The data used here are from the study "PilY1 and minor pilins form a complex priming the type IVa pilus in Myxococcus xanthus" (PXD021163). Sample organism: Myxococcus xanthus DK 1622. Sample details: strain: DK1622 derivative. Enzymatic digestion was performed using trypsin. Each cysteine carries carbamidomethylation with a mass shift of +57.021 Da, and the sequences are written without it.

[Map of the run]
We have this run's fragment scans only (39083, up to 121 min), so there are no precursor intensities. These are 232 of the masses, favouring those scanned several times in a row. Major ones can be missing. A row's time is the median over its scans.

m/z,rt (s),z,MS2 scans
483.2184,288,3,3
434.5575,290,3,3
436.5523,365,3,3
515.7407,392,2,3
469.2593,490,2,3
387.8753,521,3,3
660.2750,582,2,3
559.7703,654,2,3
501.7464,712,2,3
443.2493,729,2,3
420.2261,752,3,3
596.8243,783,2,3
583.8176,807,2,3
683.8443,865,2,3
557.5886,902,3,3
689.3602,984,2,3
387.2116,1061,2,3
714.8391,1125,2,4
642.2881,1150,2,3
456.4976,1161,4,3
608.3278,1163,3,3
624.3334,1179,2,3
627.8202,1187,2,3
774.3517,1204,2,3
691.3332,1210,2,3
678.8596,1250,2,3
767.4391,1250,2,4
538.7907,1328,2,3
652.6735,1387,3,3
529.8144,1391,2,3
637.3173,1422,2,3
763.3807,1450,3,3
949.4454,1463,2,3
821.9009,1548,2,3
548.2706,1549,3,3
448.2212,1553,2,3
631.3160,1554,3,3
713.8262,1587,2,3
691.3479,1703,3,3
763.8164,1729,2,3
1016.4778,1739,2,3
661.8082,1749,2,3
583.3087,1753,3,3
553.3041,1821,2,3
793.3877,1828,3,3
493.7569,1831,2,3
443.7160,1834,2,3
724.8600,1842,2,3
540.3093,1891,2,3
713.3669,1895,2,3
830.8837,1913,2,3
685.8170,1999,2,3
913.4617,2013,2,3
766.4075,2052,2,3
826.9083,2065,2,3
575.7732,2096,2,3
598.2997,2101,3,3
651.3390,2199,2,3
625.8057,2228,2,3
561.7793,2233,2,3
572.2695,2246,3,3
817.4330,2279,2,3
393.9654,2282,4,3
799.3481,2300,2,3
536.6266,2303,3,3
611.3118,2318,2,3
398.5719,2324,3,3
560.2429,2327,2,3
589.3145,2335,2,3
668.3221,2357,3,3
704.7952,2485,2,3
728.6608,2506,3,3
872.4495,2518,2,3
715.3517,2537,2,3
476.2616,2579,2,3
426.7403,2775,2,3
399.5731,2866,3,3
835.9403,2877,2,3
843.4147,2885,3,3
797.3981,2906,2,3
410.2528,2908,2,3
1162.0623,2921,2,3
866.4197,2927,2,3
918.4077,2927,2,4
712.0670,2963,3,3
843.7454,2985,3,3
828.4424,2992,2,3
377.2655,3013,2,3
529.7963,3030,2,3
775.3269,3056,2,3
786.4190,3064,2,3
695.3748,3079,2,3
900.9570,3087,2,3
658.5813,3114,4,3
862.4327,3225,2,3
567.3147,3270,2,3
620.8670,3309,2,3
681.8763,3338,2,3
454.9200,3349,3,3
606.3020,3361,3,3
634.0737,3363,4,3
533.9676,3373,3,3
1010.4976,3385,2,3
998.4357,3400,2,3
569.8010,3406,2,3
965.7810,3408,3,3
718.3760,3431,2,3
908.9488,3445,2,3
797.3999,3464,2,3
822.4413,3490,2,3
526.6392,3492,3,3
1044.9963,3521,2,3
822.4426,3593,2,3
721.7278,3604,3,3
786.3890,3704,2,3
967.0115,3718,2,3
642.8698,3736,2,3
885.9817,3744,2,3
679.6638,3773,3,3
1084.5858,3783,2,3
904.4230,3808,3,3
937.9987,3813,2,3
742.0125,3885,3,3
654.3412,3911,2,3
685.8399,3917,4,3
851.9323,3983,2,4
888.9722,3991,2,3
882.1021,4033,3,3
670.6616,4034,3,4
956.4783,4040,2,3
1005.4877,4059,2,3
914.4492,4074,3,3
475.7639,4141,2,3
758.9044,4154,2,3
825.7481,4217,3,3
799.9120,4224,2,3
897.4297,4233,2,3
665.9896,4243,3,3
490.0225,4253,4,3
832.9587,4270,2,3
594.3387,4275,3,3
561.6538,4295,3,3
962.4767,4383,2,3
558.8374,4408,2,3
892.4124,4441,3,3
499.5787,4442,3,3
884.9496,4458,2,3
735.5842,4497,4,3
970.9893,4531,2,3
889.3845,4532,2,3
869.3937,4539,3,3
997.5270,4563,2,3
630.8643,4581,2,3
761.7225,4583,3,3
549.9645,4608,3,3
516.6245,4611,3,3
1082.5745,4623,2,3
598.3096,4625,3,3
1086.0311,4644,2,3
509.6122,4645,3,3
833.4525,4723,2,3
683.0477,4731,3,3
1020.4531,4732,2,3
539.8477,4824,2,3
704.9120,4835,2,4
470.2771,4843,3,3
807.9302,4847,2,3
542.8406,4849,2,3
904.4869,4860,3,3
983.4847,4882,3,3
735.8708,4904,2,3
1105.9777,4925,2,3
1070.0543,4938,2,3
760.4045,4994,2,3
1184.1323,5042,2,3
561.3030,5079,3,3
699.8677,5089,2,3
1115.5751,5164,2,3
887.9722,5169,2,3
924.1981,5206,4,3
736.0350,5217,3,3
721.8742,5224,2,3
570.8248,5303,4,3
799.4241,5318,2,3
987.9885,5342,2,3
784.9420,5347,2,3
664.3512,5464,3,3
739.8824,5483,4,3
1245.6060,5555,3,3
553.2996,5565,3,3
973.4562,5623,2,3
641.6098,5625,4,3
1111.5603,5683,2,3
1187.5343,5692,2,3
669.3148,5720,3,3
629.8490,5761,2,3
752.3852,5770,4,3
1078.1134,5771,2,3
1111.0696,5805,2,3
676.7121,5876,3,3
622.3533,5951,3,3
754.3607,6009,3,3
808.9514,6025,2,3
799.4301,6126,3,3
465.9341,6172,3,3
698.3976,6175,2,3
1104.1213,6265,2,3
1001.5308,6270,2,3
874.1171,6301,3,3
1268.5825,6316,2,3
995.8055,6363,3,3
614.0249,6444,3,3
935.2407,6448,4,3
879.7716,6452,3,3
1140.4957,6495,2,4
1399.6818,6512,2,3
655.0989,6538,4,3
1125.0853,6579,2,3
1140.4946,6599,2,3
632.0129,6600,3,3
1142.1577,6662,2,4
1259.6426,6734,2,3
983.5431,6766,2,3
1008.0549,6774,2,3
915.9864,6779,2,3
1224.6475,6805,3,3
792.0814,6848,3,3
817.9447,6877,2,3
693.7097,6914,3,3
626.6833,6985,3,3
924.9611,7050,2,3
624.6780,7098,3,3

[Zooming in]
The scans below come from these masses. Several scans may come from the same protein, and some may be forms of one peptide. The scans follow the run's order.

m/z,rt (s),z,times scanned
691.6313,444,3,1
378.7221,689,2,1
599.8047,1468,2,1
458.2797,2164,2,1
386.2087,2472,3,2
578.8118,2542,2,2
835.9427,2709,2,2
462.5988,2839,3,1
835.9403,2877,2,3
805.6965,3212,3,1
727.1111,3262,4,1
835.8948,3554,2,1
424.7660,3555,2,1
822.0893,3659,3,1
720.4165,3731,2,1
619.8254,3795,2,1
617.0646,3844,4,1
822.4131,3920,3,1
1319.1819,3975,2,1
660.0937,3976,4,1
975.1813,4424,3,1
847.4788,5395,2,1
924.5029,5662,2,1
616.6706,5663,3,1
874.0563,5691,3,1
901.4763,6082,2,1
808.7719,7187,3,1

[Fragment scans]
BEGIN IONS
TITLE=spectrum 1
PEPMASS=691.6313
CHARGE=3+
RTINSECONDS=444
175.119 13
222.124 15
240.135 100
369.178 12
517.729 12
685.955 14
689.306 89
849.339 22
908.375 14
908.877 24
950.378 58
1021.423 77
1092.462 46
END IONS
Peaks accounted for:
| m/z | ion |
|---|---|
| 175.119 | y1 |
| 240.135 | b2-H2O |
| 369.178 | b3-H2O |
| 517.729 | b9-H2O++ |
| 685.955 | precursor-NH3+++ |
| 689.306 | y5 |
| 849.339 | y6 |
| 908.375 | y15++ |
| 908.877 | y15++ isotope |
| 950.378 | y7 |
| 1021.423 | y8 |
| 1092.462 | y9 |
Top hit: EKEEAEQHAATCPECQR (confidence 0.90)

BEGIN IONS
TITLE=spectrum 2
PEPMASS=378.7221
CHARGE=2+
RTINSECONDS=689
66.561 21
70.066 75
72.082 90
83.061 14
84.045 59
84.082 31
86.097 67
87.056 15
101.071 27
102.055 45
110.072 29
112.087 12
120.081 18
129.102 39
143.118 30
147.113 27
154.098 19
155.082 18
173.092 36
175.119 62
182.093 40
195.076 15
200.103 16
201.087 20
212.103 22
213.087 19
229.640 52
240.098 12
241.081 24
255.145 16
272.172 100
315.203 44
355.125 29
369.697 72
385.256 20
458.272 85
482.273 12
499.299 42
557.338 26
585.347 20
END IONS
Peaks accounted for:
| m/z | ion |
|---|---|
| 70.066 | imm(P) |
| 72.082 | imm(V) |
| 84.045 | imm(Q-NH3) |
| 101.071 | a1 |
| 112.087 | imm(R-NH3) |
| 175.119 | y1 |
| 182.093 | b2-H2O |
| 200.103 | b2 |
| 229.640 | y4++ |
| 458.272 | y4 |
| 557.338 | y5 |
Top hit: QAVPVSR (confidence 0.90)

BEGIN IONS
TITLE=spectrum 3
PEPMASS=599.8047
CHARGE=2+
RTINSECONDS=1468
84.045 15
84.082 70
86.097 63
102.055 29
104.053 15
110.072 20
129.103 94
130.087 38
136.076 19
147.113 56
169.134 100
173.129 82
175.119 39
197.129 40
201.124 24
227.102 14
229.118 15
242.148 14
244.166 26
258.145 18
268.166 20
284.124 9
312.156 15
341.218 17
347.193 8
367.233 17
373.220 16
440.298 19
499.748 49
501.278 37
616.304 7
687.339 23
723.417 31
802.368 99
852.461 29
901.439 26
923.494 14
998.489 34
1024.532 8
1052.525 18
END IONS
Peaks accounted for:
| m/z | ion |
|---|---|
| 84.045 | imm(Q-NH3) |
| 86.097 | imm(L/I) |
| 173.129 | a2 |
| 175.119 | y1 |
| 201.124 | b2 |
| 312.156 | int(PVD) |
| 373.220 | y3 |
| 499.748 | y9++ |
| 501.278 | y4 |
| 616.304 | y5 |
| 687.339 | y6 |
| 802.368 | y7 |
| 901.439 | y8 |
| 998.489 | y9 |
Top hit: SIPVDADQPTR (confidence 0.99)

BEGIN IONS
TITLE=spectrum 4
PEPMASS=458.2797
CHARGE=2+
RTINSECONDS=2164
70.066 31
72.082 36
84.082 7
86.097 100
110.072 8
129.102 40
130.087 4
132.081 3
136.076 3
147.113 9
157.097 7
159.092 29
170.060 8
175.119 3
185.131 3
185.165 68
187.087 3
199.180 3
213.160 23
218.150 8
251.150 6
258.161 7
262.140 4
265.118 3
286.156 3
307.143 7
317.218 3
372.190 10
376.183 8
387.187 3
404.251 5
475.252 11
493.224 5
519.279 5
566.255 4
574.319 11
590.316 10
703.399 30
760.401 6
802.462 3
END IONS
Peaks accounted for:
| m/z | ion |
|---|---|
| 72.082 | imm(V) |
| 84.082 | imm(K-NH3) |
| 86.097 | imm(L/I) |
| 129.102 | y1-H2O |
| 130.087 | y1-NH3 |
| 147.113 | y1 |
| 185.165 | a2 |
| 213.160 | b2 |
| 218.150 | y2 |
| 317.218 | y3 |
| 387.187 | int(LADS) |
| 404.251 | y4 |
| 519.279 | y5 |
| 590.316 | y6 |
| 703.399 | y7 |
| 802.462 | y8 |
Top hit: LVLADSVAK (confidence 0.99)

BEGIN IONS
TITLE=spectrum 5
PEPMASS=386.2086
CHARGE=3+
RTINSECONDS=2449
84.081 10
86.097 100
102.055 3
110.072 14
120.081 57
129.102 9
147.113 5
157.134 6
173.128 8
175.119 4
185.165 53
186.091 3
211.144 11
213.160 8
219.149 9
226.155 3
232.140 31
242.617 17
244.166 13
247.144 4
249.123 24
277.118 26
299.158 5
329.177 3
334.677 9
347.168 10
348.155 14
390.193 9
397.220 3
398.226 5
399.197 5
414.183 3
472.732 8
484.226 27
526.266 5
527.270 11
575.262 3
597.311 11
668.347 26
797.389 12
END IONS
Peaks accounted for:
| m/z | ion |
|---|---|
| 84.081 | imm(K-NH3) |
| 86.097 | imm(L/I) |
| 102.055 | imm(E) |
| 120.081 | imm(F) |
| 129.102 | y1-H2O |
| 147.113 | y1 |
| 185.165 | a2 |
| 213.160 | b2 |
| 219.149 | int(VF-CO) |
| 247.144 | int(VF) |
| 390.193 | y6-H2O++ |
| 399.197 | y6++ |
| 472.732 | y7++ |
| 797.389 | y6 |
Top hit: LVFFICTEK (confidence 0.80)

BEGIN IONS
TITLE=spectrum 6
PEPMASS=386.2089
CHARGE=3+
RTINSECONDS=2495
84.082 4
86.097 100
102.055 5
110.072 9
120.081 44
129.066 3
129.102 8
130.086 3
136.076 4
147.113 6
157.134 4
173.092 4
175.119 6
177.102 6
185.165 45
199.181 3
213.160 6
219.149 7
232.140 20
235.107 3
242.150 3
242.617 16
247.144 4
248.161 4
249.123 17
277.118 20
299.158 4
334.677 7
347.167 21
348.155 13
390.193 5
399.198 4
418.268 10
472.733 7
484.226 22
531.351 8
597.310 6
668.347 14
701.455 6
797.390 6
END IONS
Peaks accounted for:
| m/z | ion |
|---|---|
| 84.082 | imm(K-NH3) |
| 86.097 | imm(L/I) |
| 102.055 | imm(E) |
| 120.081 | imm(F) |
| 129.102 | y1-H2O |
| 130.086 | y1-NH3 |
| 147.113 | y1 |
| 185.165 | a2 |
| 213.160 | b2 |
| 219.149 | int(VF-CO) |
| 247.144 | int(VF) |
| 390.193 | y6-H2O++ |
| 399.198 | y6++ |
| 472.733 | y7++ |
| 797.390 | y6 |
Top hit: LVFFICTEK (confidence 0.80)
Probable co-eluting peptide: AGLIGLTK, charge 2, m/z 386.75; its peaks: b2 129.066, b3 242.150, y2 248.161, y4 418.268, y5 531.351, y7 701.455

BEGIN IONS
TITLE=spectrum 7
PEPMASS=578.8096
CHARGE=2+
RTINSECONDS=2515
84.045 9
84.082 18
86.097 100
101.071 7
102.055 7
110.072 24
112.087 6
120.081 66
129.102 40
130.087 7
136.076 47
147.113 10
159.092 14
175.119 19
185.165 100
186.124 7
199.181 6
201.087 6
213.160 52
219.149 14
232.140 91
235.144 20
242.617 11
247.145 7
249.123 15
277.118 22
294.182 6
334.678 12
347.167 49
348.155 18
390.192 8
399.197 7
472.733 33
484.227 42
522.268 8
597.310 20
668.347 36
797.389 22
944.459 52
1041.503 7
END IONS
Peaks accounted for:
| m/z | ion |
|---|---|
| 84.045 | imm(E-H2O) |
| 84.082 | imm(K-NH3) |
| 86.097 | imm(L/I) |
| 102.055 | imm(E) |
| 120.081 | imm(F) |
| 129.102 | y1-H2O |
| 130.087 | y1-NH3 |
| 147.113 | y1 |
| 185.165 | a2 |
| 213.160 | b2 |
| 219.149 | int(VF-CO) |
| 247.145 | int(VF) |
| 390.192 | y6-H2O++ |
| 399.197 | y6++ |
| 472.733 | y7++ |
| 522.268 | y8++ |
| 797.389 | y6 |
| 944.459 | y7 |
Top hit: LVFFICTEK (confidence 0.95)

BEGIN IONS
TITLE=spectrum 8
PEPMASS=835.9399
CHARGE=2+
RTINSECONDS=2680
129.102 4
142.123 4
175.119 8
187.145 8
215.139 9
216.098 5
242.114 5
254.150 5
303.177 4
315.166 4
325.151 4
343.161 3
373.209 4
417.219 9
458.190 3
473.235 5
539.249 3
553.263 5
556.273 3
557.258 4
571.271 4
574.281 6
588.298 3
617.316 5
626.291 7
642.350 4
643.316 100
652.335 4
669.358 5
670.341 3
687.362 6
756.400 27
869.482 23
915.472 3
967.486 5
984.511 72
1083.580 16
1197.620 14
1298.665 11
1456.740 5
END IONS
Peaks accounted for:
| m/z | ion |
|---|---|
| 175.119 | y1 |
| 187.145 | a2 |
| 215.139 | b2 |
| 216.098 | int(TN) |
| 254.150 | b3-H2O |
| 303.177 | y2 |
| 315.166 | int(TNV) |
| 373.209 | b4 |
| 417.219 | y3 |
| 571.271 | b6-NH3 |
| 588.298 | b6 |
| 626.291 | y5-NH3 |
| 643.316 | y5 |
| 669.358 | b7-H2O |
| 670.341 | b7-NH3 |
| 687.362 | b7 |
| 756.400 | y6 |
| 869.482 | y7 |
| 915.472 | b9 |
| 967.486 | y8-NH3 |
| 984.511 | y8 |
| 1083.580 | y9 |
| 1197.620 | y10 |
| 1298.665 | y11 |
| 1456.740 | y13 |
Top hit: ITGTTNVN[+0.9840]LIPENQR (confidence 0.99)

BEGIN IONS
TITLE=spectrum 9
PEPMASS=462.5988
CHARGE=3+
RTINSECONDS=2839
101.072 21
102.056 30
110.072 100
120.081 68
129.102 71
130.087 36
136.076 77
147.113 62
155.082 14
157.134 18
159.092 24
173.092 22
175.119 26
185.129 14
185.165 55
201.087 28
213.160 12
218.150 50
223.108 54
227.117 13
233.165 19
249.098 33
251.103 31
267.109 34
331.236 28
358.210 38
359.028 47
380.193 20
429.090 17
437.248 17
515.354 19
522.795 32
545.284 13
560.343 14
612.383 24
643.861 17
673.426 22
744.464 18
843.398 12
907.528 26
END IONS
Peaks accounted for:
| m/z | ion |
|---|---|
| 101.072 | imm(Q) |
| 102.056 | imm(E) |
| 110.072 | imm(H) |
| 129.102 | y1-H2O |
| 130.087 | y1-NH3 |
| 136.076 | imm(Y) |
| 147.113 | y1 |
| 157.134 | int(AL-CO) |
| 185.129 | int(AL) |
| 185.165 | a2 |
| 213.160 | b2 |
| 218.150 | y2 |
| 249.098 | int(EH-H2O) |
| 267.109 | int(EH) |
| 331.236 | y3 |
| 380.193 | int(LEH) |
| 515.354 | y5 |
| 522.795 | y9++ |
| 643.861 | y11++ |
| 744.464 | y7 |
| 907.528 | y8 |
Top hit: VLEHYTQALLAK (confidence 0.99)

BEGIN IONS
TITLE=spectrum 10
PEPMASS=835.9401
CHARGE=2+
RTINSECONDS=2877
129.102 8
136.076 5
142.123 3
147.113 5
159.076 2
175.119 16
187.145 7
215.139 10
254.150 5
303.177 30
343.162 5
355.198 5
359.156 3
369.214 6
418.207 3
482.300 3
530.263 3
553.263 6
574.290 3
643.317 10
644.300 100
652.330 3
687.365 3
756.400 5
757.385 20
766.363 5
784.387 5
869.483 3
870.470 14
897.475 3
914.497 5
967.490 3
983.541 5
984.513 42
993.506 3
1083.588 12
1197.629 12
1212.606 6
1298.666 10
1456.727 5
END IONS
The same precursor as scan 8, but 3 min later. A modification may sit on another residue here, which would move the fragments between the two sites. The peaks in common include that scan's b7, y1, y2, y8, y9, y10, y11 and y13.
Peaks accounted for:
| m/z | ion |
|---|---|
| 159.076 | int(TG) |
| 175.119 | y1 |
| 187.145 | a2 |
| 215.139 | b2 |
| 254.150 | b3-H2O |
| 303.177 | y2 |
| 355.198 | b4-H2O |
| 418.207 | y3 |
| 644.300 | y5 |
| 687.365 | b7 |
| 757.385 | y6 |
| 784.387 | b8-NH3 |
| 870.470 | y7 |
| 897.475 | b9-NH3 |
| 914.497 | b9 |
| 967.490 | y8-NH3 |
| 984.513 | y8 |
| 1083.588 | y9 |
| 1197.629 | y10 |
| 1298.666 | y11 |
| 1456.727 | y13 |
Top hit: ITGTTNVNLIPEN[+0.9840]QR (confidence 0.99)

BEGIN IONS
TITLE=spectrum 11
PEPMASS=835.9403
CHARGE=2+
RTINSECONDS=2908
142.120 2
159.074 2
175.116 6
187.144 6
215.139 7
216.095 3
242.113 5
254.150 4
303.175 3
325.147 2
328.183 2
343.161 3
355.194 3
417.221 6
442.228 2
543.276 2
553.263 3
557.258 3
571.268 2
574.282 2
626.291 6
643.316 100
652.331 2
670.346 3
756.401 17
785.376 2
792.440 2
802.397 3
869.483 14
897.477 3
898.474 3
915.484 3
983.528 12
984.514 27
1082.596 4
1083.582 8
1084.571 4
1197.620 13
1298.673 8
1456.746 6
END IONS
Same precursor as scan 10. A modification may sit on another residue here, which would move the fragments between the two sites. Shared peaks include scan 10's b2, y1, y2, y10, y11 and y13.
Peaks accounted for:
| m/z | ion |
|---|---|
| 175.116 | y1 |
| 187.144 | a2 |
| 215.139 | b2 |
| 254.150 | b3-H2O |
| 303.175 | y2 |
| 355.194 | b4-H2O |
| 417.221 | y3 |
| 442.228 | int(N[+0.9840]VNL) |
| 571.268 | b6-H2O |
| 626.291 | y5-NH3 |
| 643.316 | y5 |
| 670.346 | b7-H2O |
| 756.401 | y6 |
| 785.376 | b8-NH3 |
| 802.397 | b8 |
| 869.483 | y7 |
| 897.477 | b9-H2O |
| 898.474 | b9-H2O isotope |
| 915.484 | b9 |
| 983.528 | y8 |
| 1082.596 | y9 |
| 1197.620 | y10 |
| 1298.673 | y11 |
| 1456.746 | y13 |
Top hit: ITGTTN[+0.9840]VNLIPENQR (confidence 0.55); alternatively ITGTTNVN[+0.9840]LIPENQR (confidence 0.45)
The site of the modification is ambiguous.

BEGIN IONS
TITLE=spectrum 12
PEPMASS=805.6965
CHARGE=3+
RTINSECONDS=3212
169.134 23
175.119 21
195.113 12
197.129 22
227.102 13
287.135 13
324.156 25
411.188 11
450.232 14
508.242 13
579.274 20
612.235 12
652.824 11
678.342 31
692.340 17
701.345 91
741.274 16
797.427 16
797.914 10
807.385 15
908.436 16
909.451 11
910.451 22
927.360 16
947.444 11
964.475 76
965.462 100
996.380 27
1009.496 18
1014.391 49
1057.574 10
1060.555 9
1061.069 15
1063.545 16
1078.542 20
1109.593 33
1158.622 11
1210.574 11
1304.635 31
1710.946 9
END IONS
Peaks accounted for:
| m/z | ion |
|---|---|
| 175.119 | y1 |
| 195.113 | int(PP) |
| 227.102 | int(PE) |
| 324.156 | int(PPE) |
| 411.188 | int(SPPE) |
| 450.232 | y4 |
| 579.274 | y5 |
| 612.235 | b6 |
| 652.824 | y12++ |
| 678.342 | y6 |
| 692.340 | y13-H2O++ |
| 701.345 | y13++ |
| 741.274 | b7 |
| 807.385 | y7 |
| 908.436 | y8 |
| 927.360 | b8 |
| 947.444 | y9-H2O |
| 965.462 | y9 |
| 996.380 | b9-H2O |
| 1014.391 | b9 |
| 1078.542 | y10 |
| 1304.635 | y12 |
Top hit: GSDSHQEWSPPELGTEVETSSR (confidence 0.99)

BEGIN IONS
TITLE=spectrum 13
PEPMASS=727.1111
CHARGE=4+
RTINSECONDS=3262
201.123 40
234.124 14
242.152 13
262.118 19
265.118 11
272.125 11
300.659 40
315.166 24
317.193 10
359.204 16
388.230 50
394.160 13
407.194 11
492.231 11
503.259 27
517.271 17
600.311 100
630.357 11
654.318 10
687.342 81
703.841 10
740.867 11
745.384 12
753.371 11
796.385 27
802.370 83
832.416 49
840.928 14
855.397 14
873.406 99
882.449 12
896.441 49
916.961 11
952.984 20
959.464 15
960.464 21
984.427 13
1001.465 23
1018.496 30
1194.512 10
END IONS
Peaks accounted for:
| m/z | ion |
|---|---|
| 201.123 | b2 |
| 234.124 | int(NF-CO) |
| 242.152 | int(QL) |
| 262.118 | int(NF) |
| 300.659 | y6++ |
| 315.166 | b3 |
| 317.193 | y3 |
| 388.230 | y4 |
| 492.231 | y10-H2O++ |
| 503.259 | y5 |
| 600.311 | y6 |
| 687.342 | y7 |
| 703.841 | b13++ |
| 753.371 | b14++ |
| 802.370 | y8 |
| 832.416 | b16++ |
| 855.397 | y9-H2O |
| 873.406 | y9 |
| 896.441 | b17++ |
| 952.984 | b18++ |
| 1001.465 | y10 |
Top hit: TVNFNLEGASHHVVTGQLQADSPDAAAR (confidence 0.99)
Probable co-eluting peptide: VDGYWSDLGTPSR, charge 2, m/z 726.84; its peaks: b3 272.125, y3 359.204, y5 517.271, y6 630.357, y7 745.384, y9 1018.496

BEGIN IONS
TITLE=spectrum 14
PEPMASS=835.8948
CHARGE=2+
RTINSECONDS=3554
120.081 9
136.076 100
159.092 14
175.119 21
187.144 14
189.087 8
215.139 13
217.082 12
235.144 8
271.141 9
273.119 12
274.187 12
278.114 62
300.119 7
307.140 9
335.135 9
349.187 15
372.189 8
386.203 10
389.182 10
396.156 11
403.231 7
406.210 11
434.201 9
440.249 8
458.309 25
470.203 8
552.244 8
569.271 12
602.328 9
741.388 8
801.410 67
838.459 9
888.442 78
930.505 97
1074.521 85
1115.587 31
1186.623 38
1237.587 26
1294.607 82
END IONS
Peaks accounted for:
| m/z | ion |
|---|---|
| 136.076 | imm(Y) |
| 159.092 | imm(W) |
| 175.119 | y1 |
| 274.187 | y2 |
| 278.114 | b3 |
| 386.203 | y3-NH3 |
| 403.231 | y3 |
| 406.210 | a5 |
| 434.201 | b5 |
| 801.410 | y7 |
| 888.442 | y8 |
| 1074.521 | y9 |
| 1237.587 | y10 |
| 1294.607 | y11 |
Top hit: GGYVGYWSPATEEVR (confidence 0.99)

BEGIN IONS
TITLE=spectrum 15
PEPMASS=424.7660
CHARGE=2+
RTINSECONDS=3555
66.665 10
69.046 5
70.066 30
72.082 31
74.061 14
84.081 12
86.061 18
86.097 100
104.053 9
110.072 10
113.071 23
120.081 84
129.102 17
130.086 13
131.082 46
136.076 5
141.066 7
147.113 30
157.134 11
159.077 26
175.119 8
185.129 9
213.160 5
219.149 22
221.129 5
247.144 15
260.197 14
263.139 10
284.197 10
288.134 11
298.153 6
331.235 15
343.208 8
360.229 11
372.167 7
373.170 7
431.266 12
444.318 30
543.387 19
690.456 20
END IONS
Peaks accounted for:
| m/z | ion |
|---|---|
| 72.082 | imm(V) |
| 74.061 | imm(T) |
| 84.081 | imm(K-NH3) |
| 86.097 | imm(L/I) |
| 120.081 | imm(F) |
| 129.102 | y1-H2O |
| 130.086 | y1-NH3 |
| 131.082 | a2 |
| 141.066 | b2-H2O |
| 147.113 | y1 |
| 157.134 | int(LA-CO) |
| 159.077 | b2 |
| 185.129 | int(LA) |
| 213.160 | int(VL) |
| 219.149 | int(FV-CO) |
| 247.144 | int(FV) |
| 260.197 | y2 |
| 284.197 | int(VLA) |
| 288.134 | b3-H2O |
| 331.235 | y3 |
| 360.229 | int(FVL) |
| 431.266 | int(FVLA) |
| 444.318 | y4 |
| 543.387 | y5 |
| 690.456 | y6 |
Top hit: GTFVLAIK (confidence 0.99)

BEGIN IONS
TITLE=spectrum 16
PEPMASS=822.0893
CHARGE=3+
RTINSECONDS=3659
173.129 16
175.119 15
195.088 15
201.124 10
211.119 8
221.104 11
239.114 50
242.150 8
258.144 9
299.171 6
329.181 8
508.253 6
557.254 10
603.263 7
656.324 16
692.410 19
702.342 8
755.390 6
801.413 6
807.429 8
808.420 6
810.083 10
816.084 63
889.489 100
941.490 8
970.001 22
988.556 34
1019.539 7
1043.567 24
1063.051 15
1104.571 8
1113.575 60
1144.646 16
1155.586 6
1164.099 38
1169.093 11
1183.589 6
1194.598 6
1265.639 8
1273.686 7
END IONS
Peaks accounted for:
| m/z | ion |
|---|---|
| 175.119 | y1 |
| 211.119 | a2 |
| 221.104 | b2-H2O |
| 239.114 | b2 |
| 508.253 | b5-H2O |
| 692.410 | y6 |
| 702.342 | b13-H2O++ |
| 807.429 | y7 |
| 816.084 | precursor-H2O+++ |
| 941.490 | y16++ |
| 970.001 | y17++ |
| 1019.539 | y18++ |
| 1043.567 | y9 |
| 1063.051 | y19++ |
| 1104.571 | y20-H2O++ |
| 1113.575 | y20++ |
| 1155.586 | y21-NH3++ |
| 1164.099 | y21++ |
Top hit: HTTSVGGWIRPNDHVDVIGTFR (confidence 0.90)
Probable co-eluting peptide: AAVEEGVVPGGGVAYIR, charge 2, m/z 822.44; its peaks: b3 242.150, b6 557.254, b7 656.324, b8 755.390, y9 889.489, y10 988.556, y12 1144.646, y13 1273.686

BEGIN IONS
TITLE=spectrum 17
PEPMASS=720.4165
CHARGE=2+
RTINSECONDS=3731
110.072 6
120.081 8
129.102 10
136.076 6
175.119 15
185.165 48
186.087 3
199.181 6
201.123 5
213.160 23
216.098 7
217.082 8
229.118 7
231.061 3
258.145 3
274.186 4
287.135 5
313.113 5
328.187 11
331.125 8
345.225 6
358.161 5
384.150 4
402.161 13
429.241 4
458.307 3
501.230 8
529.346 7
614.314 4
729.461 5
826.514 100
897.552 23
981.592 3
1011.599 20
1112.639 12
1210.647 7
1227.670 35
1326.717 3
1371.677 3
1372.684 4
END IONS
Peaks accounted for:
| m/z | ion |
|---|---|
| 175.119 | y1 |
| 185.165 | a2 |
| 186.087 | int(NA) |
| 201.123 | int(SL) |
| 213.160 | b2 |
| 216.098 | int(TN) |
| 217.082 | int(DT) |
| 274.186 | y2 |
| 287.135 | int(TNA) |
| 313.113 | int(DTN-H2O) |
| 328.187 | b3 |
| 331.125 | int(DTN) |
| 345.225 | y3 |
| 402.161 | int(DTNA) |
| 458.307 | y4 |
| 529.346 | y5 |
| 614.314 | b6 |
| 729.461 | y7 |
| 826.514 | y8 |
| 897.552 | y9 |
| 1011.599 | y10 |
| 1112.639 | y11 |
| 1210.647 | y12-NH3 |
| 1227.670 | y12 |
Top hit: IVDTNAPSLALAVR (confidence 0.99)

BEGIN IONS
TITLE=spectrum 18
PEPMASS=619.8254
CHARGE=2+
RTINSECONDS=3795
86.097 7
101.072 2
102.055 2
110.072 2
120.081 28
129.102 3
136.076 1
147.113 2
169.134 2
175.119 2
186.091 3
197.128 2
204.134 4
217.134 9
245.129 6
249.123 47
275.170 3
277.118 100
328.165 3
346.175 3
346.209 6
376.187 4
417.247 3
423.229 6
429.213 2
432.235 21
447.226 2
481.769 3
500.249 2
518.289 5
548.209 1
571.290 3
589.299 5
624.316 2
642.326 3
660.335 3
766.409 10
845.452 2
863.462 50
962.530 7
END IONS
Peaks accounted for:
| m/z | ion |
|---|---|
| 102.055 | imm(E) |
| 120.081 | imm(F) |
| 129.102 | y1-H2O |
| 147.113 | y1 |
| 169.134 | int(VP-CO) |
| 197.128 | int(VP) |
| 204.134 | y2 |
| 217.134 | int(PF-CO) |
| 245.129 | int(PF) |
| 249.123 | a2 |
| 275.170 | y3 |
| 277.118 | b2 |
| 328.165 | int(PFT-H2O) |
| 346.175 | int(PFT) |
| 346.209 | y4 |
| 376.187 | b3 |
| 417.247 | y5 |
| 423.229 | y9-H2O++ |
| 432.235 | y9++ |
| 447.226 | int(PFTT) |
| 481.769 | y10++ |
| 518.289 | y6 |
| 589.299 | int(PFTTAA) |
| 766.409 | y8 |
| 845.452 | y9-H2O |
| 863.462 | y9 |
| 962.530 | y10 |
Top hit: FEVPFTTAAAGK (confidence 0.99)

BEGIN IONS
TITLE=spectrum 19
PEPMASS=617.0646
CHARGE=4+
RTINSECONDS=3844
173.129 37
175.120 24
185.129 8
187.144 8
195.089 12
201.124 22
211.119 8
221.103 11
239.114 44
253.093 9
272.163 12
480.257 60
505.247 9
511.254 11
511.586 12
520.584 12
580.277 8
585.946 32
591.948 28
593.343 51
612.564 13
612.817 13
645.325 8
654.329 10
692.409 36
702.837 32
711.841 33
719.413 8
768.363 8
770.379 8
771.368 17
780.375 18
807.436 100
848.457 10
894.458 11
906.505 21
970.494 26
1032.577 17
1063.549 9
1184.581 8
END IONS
Compared with scan 16, this peptide measures about 0.98 Da heavier. Recurring here: that scan's b2, y1, y6 and y7. Shifted by that mass, divided by the ion's charge: scan 16's y17++ to 970.494, y19++ to 1063.549.
Peaks accounted for:
| m/z | ion |
|---|---|
| 175.120 | y1 |
| 211.119 | a2 |
| 221.103 | b2-H2O |
| 239.114 | b2 |
| 253.093 | int(DH) |
| 272.163 | int(IGT) |
| 480.257 | y4 |
| 520.584 | b14+++ |
| 591.948 | b16+++ |
| 593.343 | y5 |
| 612.564 | precursor-H2O++++ |
| 612.817 | precursor-H2O++++ isotope |
| 645.325 | b12-H2O++ |
| 654.329 | b12++ |
| 692.409 | y6 |
| 702.837 | b13-H2O++ |
| 711.841 | b13++ |
| 771.368 | b14-H2O++ |
| 780.375 | b14++ |
| 807.436 | y7 |
| 906.505 | y8 |
| 970.494 | y17++ |
| 1063.549 | y19++ |
Top hit: HTTSVGGWIRPN[+0.9840]DHVDVIGTFR (confidence 0.90)

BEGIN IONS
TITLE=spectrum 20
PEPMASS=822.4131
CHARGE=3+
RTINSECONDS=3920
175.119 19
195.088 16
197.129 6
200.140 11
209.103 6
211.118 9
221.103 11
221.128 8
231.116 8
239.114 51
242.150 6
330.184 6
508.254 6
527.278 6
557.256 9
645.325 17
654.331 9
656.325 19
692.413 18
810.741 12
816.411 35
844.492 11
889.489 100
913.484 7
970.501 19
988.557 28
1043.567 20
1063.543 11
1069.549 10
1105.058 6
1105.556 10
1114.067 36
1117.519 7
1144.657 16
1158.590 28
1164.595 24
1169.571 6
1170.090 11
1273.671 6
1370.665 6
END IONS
The same neutral mass as scan 19, in a different charge state. Recurring here: scan 19's b2, b12++, y1, y6, y17++ and y19++.
Peaks accounted for:
| m/z | ion |
|---|---|
| 175.119 | y1 |
| 211.118 | a2 |
| 221.103 | b2-H2O |
| 239.114 | b2 |
| 508.254 | b5-H2O |
| 645.325 | b12-H2O++ |
| 654.331 | b12++ |
| 692.413 | y6 |
| 816.411 | precursor-H2O+++ |
| 889.489 | y8-NH3 |
| 913.484 | y15++ |
| 970.501 | y17++ |
| 1043.567 | y9 |
| 1063.543 | y19++ |
| 1105.058 | y20-H2O++ |
| 1105.556 | y20-NH3++ |
| 1114.067 | y20++ |
| 1158.590 | y10 |
| 1164.595 | y21++ |
| 1370.665 | y12 |
Top hit: HTTSVGGWIRPN[+0.9840]DHVDVIGTFR (confidence 0.90)

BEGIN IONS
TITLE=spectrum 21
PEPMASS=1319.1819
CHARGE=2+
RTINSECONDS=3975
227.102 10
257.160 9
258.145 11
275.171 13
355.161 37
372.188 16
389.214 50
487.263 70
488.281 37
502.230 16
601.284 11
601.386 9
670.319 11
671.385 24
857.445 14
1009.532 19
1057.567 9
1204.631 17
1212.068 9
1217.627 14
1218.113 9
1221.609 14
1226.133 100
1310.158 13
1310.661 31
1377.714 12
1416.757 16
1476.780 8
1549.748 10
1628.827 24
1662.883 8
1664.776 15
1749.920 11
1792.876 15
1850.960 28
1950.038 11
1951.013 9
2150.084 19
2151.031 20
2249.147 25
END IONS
Peaks accounted for:
| m/z | ion |
|---|---|
| 227.102 | int(PE) |
| 257.160 | y2-H2O |
| 258.145 | y2-NH3 |
| 275.171 | y2 |
| 355.161 | int(PEQ) |
| 372.188 | y3-NH3 |
| 389.214 | y3 |
| 488.281 | y4 |
| 502.230 | int(PEQF) |
| 670.319 | b6-H2O |
| 1009.532 | y9 |
| 1217.627 | y22-NH3++ |
| 1221.609 | y11 |
| 1226.133 | y22++ |
| 1310.661 | precursor-NH3++ |
| 1377.714 | y12 |
| 1416.757 | b13 |
| 1476.780 | y13 |
| 1628.827 | b15 |
| 1662.883 | y15 |
| 1749.920 | y16 |
| 1850.960 | y17 |
| 1950.038 | y18 |
| 2150.084 | b20 |
| 2249.147 | b21 |
Top hit: SVPEQFVTSSVVRPDSASYIVNQK (confidence 0.99)

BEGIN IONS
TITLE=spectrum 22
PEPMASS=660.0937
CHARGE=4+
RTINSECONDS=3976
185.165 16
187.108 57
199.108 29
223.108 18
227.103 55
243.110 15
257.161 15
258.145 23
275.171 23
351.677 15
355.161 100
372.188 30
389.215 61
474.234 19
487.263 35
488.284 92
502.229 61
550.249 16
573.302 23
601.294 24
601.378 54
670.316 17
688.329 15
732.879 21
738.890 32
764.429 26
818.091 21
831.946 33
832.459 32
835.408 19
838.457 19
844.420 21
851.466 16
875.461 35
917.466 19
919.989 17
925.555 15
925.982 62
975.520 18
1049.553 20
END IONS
Same neutral mass as scan 21, at another charge and at about the same time. Recurring here: that scan's y2, y3 and y4.
Peaks accounted for:
| m/z | ion |
|---|---|
| 187.108 | b2 |
| 199.108 | int(PE-CO) |
| 227.103 | int(PE) |
| 243.110 | int(NQ) |
| 257.161 | y2-H2O |
| 258.145 | y2-NH3 |
| 275.171 | y2 |
| 355.161 | int(PEQ) |
| 372.188 | y3-NH3 |
| 389.215 | y3 |
| 488.284 | y4 |
| 502.229 | int(PEQF) |
| 670.316 | b6-H2O |
| 688.329 | b6 |
| 738.890 | y13++ |
| 764.429 | y6 |
| 831.946 | y15++ |
| 851.466 | y7 |
| 875.461 | y16++ |
| 917.466 | y17-NH3++ |
| 925.982 | y17++ |
| 975.520 | y18++ |
Top hit: SVPEQFVTSSVVRPDSASYIVNQK (confidence 0.99)

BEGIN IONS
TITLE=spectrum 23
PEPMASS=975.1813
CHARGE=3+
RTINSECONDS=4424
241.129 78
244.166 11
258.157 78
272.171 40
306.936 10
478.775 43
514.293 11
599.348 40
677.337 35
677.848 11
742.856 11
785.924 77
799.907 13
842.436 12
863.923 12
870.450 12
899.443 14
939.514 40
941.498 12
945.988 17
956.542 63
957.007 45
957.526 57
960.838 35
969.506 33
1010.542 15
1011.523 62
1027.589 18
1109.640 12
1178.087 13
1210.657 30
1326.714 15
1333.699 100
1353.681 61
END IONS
Peaks accounted for:
| m/z | ion |
|---|---|
| 241.129 | b2-NH3 |
| 258.157 | b2 |
| 272.171 | y2 |
| 478.775 | y8++ |
| 514.293 | y9++ |
| 599.348 | y11++ |
| 677.337 | b13++ |
| 742.856 | b14++ |
| 785.924 | y14++ |
| 863.923 | b16++ |
| 899.443 | b17++ |
| 939.514 | y8-NH3 |
| 941.498 | y26+++ |
| 956.542 | y8 |
| 957.007 | y17++ |
| 969.506 | precursor-NH3+++ |
| 1010.542 | y9-NH3 |
| 1011.523 | b10 |
| 1027.589 | y9 |
| 1109.640 | y10-NH3 |
| 1326.714 | y12 |
| 1333.699 | y25++ |
| 1353.681 | b13 |
Top hit: TRPVVQSGADQVDMLEAVAPGQFVRPR (confidence 0.90)

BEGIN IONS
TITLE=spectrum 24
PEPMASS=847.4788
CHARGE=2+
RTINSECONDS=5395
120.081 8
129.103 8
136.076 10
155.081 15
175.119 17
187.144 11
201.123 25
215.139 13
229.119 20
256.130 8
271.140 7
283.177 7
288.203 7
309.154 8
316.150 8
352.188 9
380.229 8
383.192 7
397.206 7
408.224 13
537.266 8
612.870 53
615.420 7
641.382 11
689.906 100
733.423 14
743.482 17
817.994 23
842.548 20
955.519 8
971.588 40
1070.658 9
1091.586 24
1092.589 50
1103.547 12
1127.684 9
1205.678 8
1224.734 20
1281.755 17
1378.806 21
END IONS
Peaks accounted for:
| m/z | ion |
|---|---|
| 155.081 | int(PG) |
| 175.119 | y1 |
| 187.144 | int(LT-CO) |
| 201.123 | a2 |
| 215.139 | int(LT) |
| 229.119 | b2 |
| 288.203 | y2 |
| 309.154 | int(PGPG) |
| 316.150 | b3 |
| 383.192 | int(PGVE) |
| 408.224 | int(PGPGV) |
| 537.266 | int(PGPGVE) |
| 612.870 | y11++ |
| 615.420 | y5 |
| 641.382 | y12++ |
| 689.906 | y13++ |
| 733.423 | y14++ |
| 743.482 | y6 |
| 842.548 | y7 |
| 971.588 | y8 |
| 1070.658 | y9 |
| 1127.684 | y10 |
| 1224.734 | y11 |
| 1281.755 | y12 |
| 1378.806 | y13 |
Top hit: DLSPGPGVEVQLTLLR (confidence 0.99)

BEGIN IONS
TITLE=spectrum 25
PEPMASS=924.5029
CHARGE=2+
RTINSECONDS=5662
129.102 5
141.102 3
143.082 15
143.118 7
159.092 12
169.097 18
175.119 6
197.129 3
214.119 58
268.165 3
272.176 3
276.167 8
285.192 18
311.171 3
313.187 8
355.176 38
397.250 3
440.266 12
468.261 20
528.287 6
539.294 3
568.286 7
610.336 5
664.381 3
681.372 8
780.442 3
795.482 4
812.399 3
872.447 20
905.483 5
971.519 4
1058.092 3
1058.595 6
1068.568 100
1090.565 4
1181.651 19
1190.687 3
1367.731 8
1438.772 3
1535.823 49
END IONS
Peaks accounted for:
| m/z | ion |
|---|---|
| 141.102 | int(PA-CO) |
| 143.082 | b2 |
| 159.092 | imm(W) |
| 169.097 | int(PA) |
| 175.119 | y1 |
| 197.129 | int(VP) |
| 214.119 | b3 |
| 268.165 | int(AVP) |
| 276.167 | y2 |
| 285.192 | a4 |
| 313.187 | b4 |
| 355.176 | int(PAW) |
| 468.261 | int(PAWL) |
| 664.381 | int(PAWLPV) |
| 780.442 | b8 |
| 872.447 | y8 |
| 971.519 | y9 |
| 1068.568 | y10 |
| 1181.651 | y11 |
| 1367.731 | y12 |
| 1438.772 | y13 |
| 1535.823 | y14 |
Top hit: AAAVPAWLPVPGELAETR (confidence 0.99)

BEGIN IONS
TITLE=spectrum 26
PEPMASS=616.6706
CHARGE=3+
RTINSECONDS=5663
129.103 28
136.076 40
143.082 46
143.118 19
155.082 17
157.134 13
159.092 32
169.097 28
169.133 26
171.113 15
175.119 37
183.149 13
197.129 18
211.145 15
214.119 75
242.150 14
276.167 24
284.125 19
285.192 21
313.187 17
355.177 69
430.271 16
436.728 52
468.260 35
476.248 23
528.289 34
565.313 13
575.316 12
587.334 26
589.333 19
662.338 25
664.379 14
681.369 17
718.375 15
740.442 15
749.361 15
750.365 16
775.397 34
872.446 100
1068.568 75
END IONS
Same neutral mass as scan 25, at another charge and at about the same time. The peaks in common include scan 25's b2, b3, b4, y1, y2, y8 and y10.
Peaks accounted for:
| m/z | ion |
|---|---|
| 143.082 | b2 |
| 143.118 | int(AV-CO) |
| 155.082 | int(PG) |
| 159.092 | imm(W) |
| 169.097 | int(PA) |
| 169.133 | int(VP-CO) |
| 171.113 | int(AV) |
| 175.119 | y1 |
| 183.149 | int(LP-CO) |
| 197.129 | int(VP) |
| 211.145 | int(LP) |
| 214.119 | b3 |
| 242.150 | int(AAV) |
| 276.167 | y2 |
| 284.125 | int(PGE) |
| 285.192 | a4 |
| 313.187 | b4 |
| 355.177 | int(PAW) |
| 436.728 | y8++ |
| 468.260 | int(PAWL) |
| 476.248 | y4 |
| 565.313 | int(PAWLP) |
| 589.333 | y5 |
| 664.379 | int(PAWLPV) |
| 718.375 | y6 |
| 775.397 | y7 |
| 872.446 | y8 |
| 1068.568 | y10 |
Top hit: AAAVPAWLPVPGELAETR (confidence 0.99)

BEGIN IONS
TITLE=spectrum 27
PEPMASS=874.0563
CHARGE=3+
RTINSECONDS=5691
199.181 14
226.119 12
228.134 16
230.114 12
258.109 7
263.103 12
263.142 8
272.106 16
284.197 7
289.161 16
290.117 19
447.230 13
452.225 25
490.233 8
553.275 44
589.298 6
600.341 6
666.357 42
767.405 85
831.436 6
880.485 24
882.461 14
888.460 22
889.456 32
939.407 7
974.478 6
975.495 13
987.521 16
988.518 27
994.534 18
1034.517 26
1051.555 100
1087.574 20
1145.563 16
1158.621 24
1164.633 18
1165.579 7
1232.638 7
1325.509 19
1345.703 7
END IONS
Peaks accounted for: no ion series assigned
Top hit: no peptide assigned

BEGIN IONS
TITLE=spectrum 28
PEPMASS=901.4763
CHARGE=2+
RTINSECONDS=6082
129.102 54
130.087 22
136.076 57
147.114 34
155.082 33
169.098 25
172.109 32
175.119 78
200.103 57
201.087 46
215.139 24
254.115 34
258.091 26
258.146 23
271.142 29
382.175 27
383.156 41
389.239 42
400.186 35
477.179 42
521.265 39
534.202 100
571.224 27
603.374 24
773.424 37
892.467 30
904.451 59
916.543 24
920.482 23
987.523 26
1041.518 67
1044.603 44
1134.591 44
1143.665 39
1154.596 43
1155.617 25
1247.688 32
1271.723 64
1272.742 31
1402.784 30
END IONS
Peaks accounted for:
| m/z | ion |
|---|---|
| 129.102 | y1-H2O |
| 130.087 | y1-NH3 |
| 147.114 | y1 |
| 172.109 | a2 |
| 200.103 | b2 |
| 201.087 | int(AE) |
| 215.139 | int(IT) |
| 254.115 | b3-NH3 |
| 258.146 | y2-H2O |
| 271.142 | b3 |
| 382.175 | b4-H2O |
| 383.156 | b4-NH3 |
| 389.239 | y3 |
| 400.186 | b4 |
| 571.224 | b6-NH3 |
| 603.374 | y5 |
| 892.467 | precursor-H2O++ |
| 916.543 | y8 |
| 1044.603 | y9 |
| 1143.665 | y10 |
| 1271.723 | y12 |
| 1402.784 | y13 |
Top hit: QAAEMGAVQEAITILEK (confidence 0.99)

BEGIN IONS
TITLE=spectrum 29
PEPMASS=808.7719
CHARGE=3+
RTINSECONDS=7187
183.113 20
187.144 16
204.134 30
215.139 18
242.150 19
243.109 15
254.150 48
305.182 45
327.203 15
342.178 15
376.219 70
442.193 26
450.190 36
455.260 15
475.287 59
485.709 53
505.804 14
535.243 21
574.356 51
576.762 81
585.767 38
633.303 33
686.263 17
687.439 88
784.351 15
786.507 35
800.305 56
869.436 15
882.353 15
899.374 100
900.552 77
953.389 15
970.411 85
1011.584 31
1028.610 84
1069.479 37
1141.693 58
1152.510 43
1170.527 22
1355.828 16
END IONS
Peaks accounted for:
| m/z | ion |
|---|---|
| 187.144 | int(TL-CO) |
| 204.134 | y2 |
| 215.139 | int(TL) |
| 242.150 | int(LQ) |
| 243.109 | int(QN) |
| 305.182 | y3 |
| 327.203 | int(NVI) |
| 342.178 | int(QNV) |
| 376.219 | y4 |
| 442.193 | b4 |
| 455.260 | int(LQNV) |
| 475.287 | y5 |
| 505.804 | y10-H2O++ |
| 574.356 | y6 |
| 686.263 | b6 |
| 687.439 | y7 |
| 786.507 | y8 |
| 800.305 | b7 |
| 882.353 | b8-NH3 |
| 899.374 | b8 |
| 900.552 | y9 |
| 953.389 | b9-NH3 |
| 970.411 | b9 |
| 1011.584 | y10-NH3 |
| 1028.610 | y10 |
| 1069.479 | b10 |
| 1141.693 | y11 |
| 1152.510 | b11-H2O |
| 1170.527 | b11 |
| 1355.828 | y13 |
Top hit: DPQTDENVAVTLLQNVIVVATGK (confidence 0.90); alternatively PDQTDENVAVTLLQNVIVVATGK (confidence 0.05)
The order of two neighbouring residues is in doubt.

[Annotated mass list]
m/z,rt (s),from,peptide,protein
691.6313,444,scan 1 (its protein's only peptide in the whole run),EKEEAEQHAATCPECQR,Zinc-finger domain-containing protein (Q1DBR1) (rests on one peptide)
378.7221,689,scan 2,QAVPVSR,moeA
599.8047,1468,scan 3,SIPVDADQPTR,Chain length determinant family protein (Q1CVP6)
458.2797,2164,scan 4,LVLADSVAK,Thiol:disulfide interchange protein DsbD N-terminal domain-containing protein (Q1D7V3)
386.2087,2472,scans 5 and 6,LVFFICTEK (uncertain),"Thiol:disulfide interchange protein DsbD N-terminal domain-containing protein (Q1D7V3), if the peptide is right"
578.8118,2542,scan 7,LVFFICTEK,Thiol:disulfide interchange protein DsbD N-terminal domain-containing protein (Q1D7V3)
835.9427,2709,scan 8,ITGTTNVN[+0.9840]LIPENQR,Flp pilus assembly protein CpaB (Q1D3F5)
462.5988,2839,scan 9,VLEHYTQALLAK,Uncharacterized protein (Q1DD64)
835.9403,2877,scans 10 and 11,ITGTTNVNLIPEN[+0.9840]QR,Flp pilus assembly protein CpaB (Q1D3F5)
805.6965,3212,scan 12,GSDSHQEWSPPELGTEVETSSR,Uncharacterized protein (Q1DD64)
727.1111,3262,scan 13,TVNFNLEGASHHVVTGQLQADSPDAAAR,Uncharacterized protein (Q1DD64)
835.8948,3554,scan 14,GGYVGYWSPATEEVR,Uncharacterized protein (Q1DD64)
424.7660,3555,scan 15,GTFVLAIK,Thiol:disulfide interchange protein DsbD N-terminal domain-containing protein (Q1D7V3)
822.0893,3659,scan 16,HTTSVGGWIRPNDHVDVIGTFR,Flp pilus assembly protein CpaB (Q1D3F5)
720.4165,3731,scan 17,IVDTNAPSLALAVR,moeA
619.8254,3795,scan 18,FEVPFTTAAAGK,Thiol:disulfide interchange protein DsbD N-terminal domain-containing protein (Q1D7V3)
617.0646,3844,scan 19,HTTSVGGWIRPN[+0.9840]DHVDVIGTFR,Flp pilus assembly protein CpaB (Q1D3F5)
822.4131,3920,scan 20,HTTSVGGWIRPN[+0.9840]DHVDVIGTFR,Flp pilus assembly protein CpaB (Q1D3F5)
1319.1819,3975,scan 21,SVPEQFVTSSVVRPDSASYIVNQK,Flp pilus assembly protein CpaB (Q1D3F5)
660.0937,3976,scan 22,SVPEQFVTSSVVRPDSASYIVNQK,Flp pilus assembly protein CpaB (Q1D3F5)
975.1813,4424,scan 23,TRPVVQSGADQVDMLEAVAPGQFVRPR,moeA
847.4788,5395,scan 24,DLSPGPGVEVQLTLLR,Uncharacterized protein (Q1DD64)
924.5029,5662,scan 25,AAAVPAWLPVPGELAETR,Uncharacterized protein (Q1DD64)
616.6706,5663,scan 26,AAAVPAWLPVPGELAETR,Uncharacterized protein (Q1DD64)
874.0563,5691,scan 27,no label,-
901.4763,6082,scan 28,QAAEMGAVQEAITILEK,Chain length determinant family protein (Q1CVP6)
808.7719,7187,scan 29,DPQTDENVAVTLLQNVIVVATGK,Flp pilus assembly protein CpaB (Q1D3F5)

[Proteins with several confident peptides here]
- Scans 2, 17 and 23: 3 peptides of Molybdopterin molybdenumtransferase (moeA, Q1D4N6). These scans cover residues 118-144, 175-181 and 205-218 of its 410 residues.
- Scans 3 and 28: 2 peptides of Chain length determinant family protein (MXAN_7421, Q1CVP6). These scans cover residues 104-114 and 217-233 of its 507 residues.
- Scans 4, 7, 15 and 18: 4 peptides of Thiol:disulfide interchange protein DsbD N-terminal domain-containing protein (MXAN_3062, Q1D7V3). These scans cover residues 73-80, 109-117, 129-140 and 147-155 of its 171 residues. Scans 5 and 6 may belong here too.
- Scans 8, 10, 11, 16, 19, 20, 21, 22 and 29: 4 peptides of Flp pilus assembly protein CpaB (MXAN_4652, Q1D3F5). These scans cover residues 64-87 and 129-188 of its 271 residues.
- Scans 9, 12, 13, 14, 24, 25 and 26: 6 peptides of Uncharacterized protein (MXAN_1149, Q1DD64). These scans cover residues 67-88, 144-155, 168-182, 209-254 and 295-310 of its 315 residues.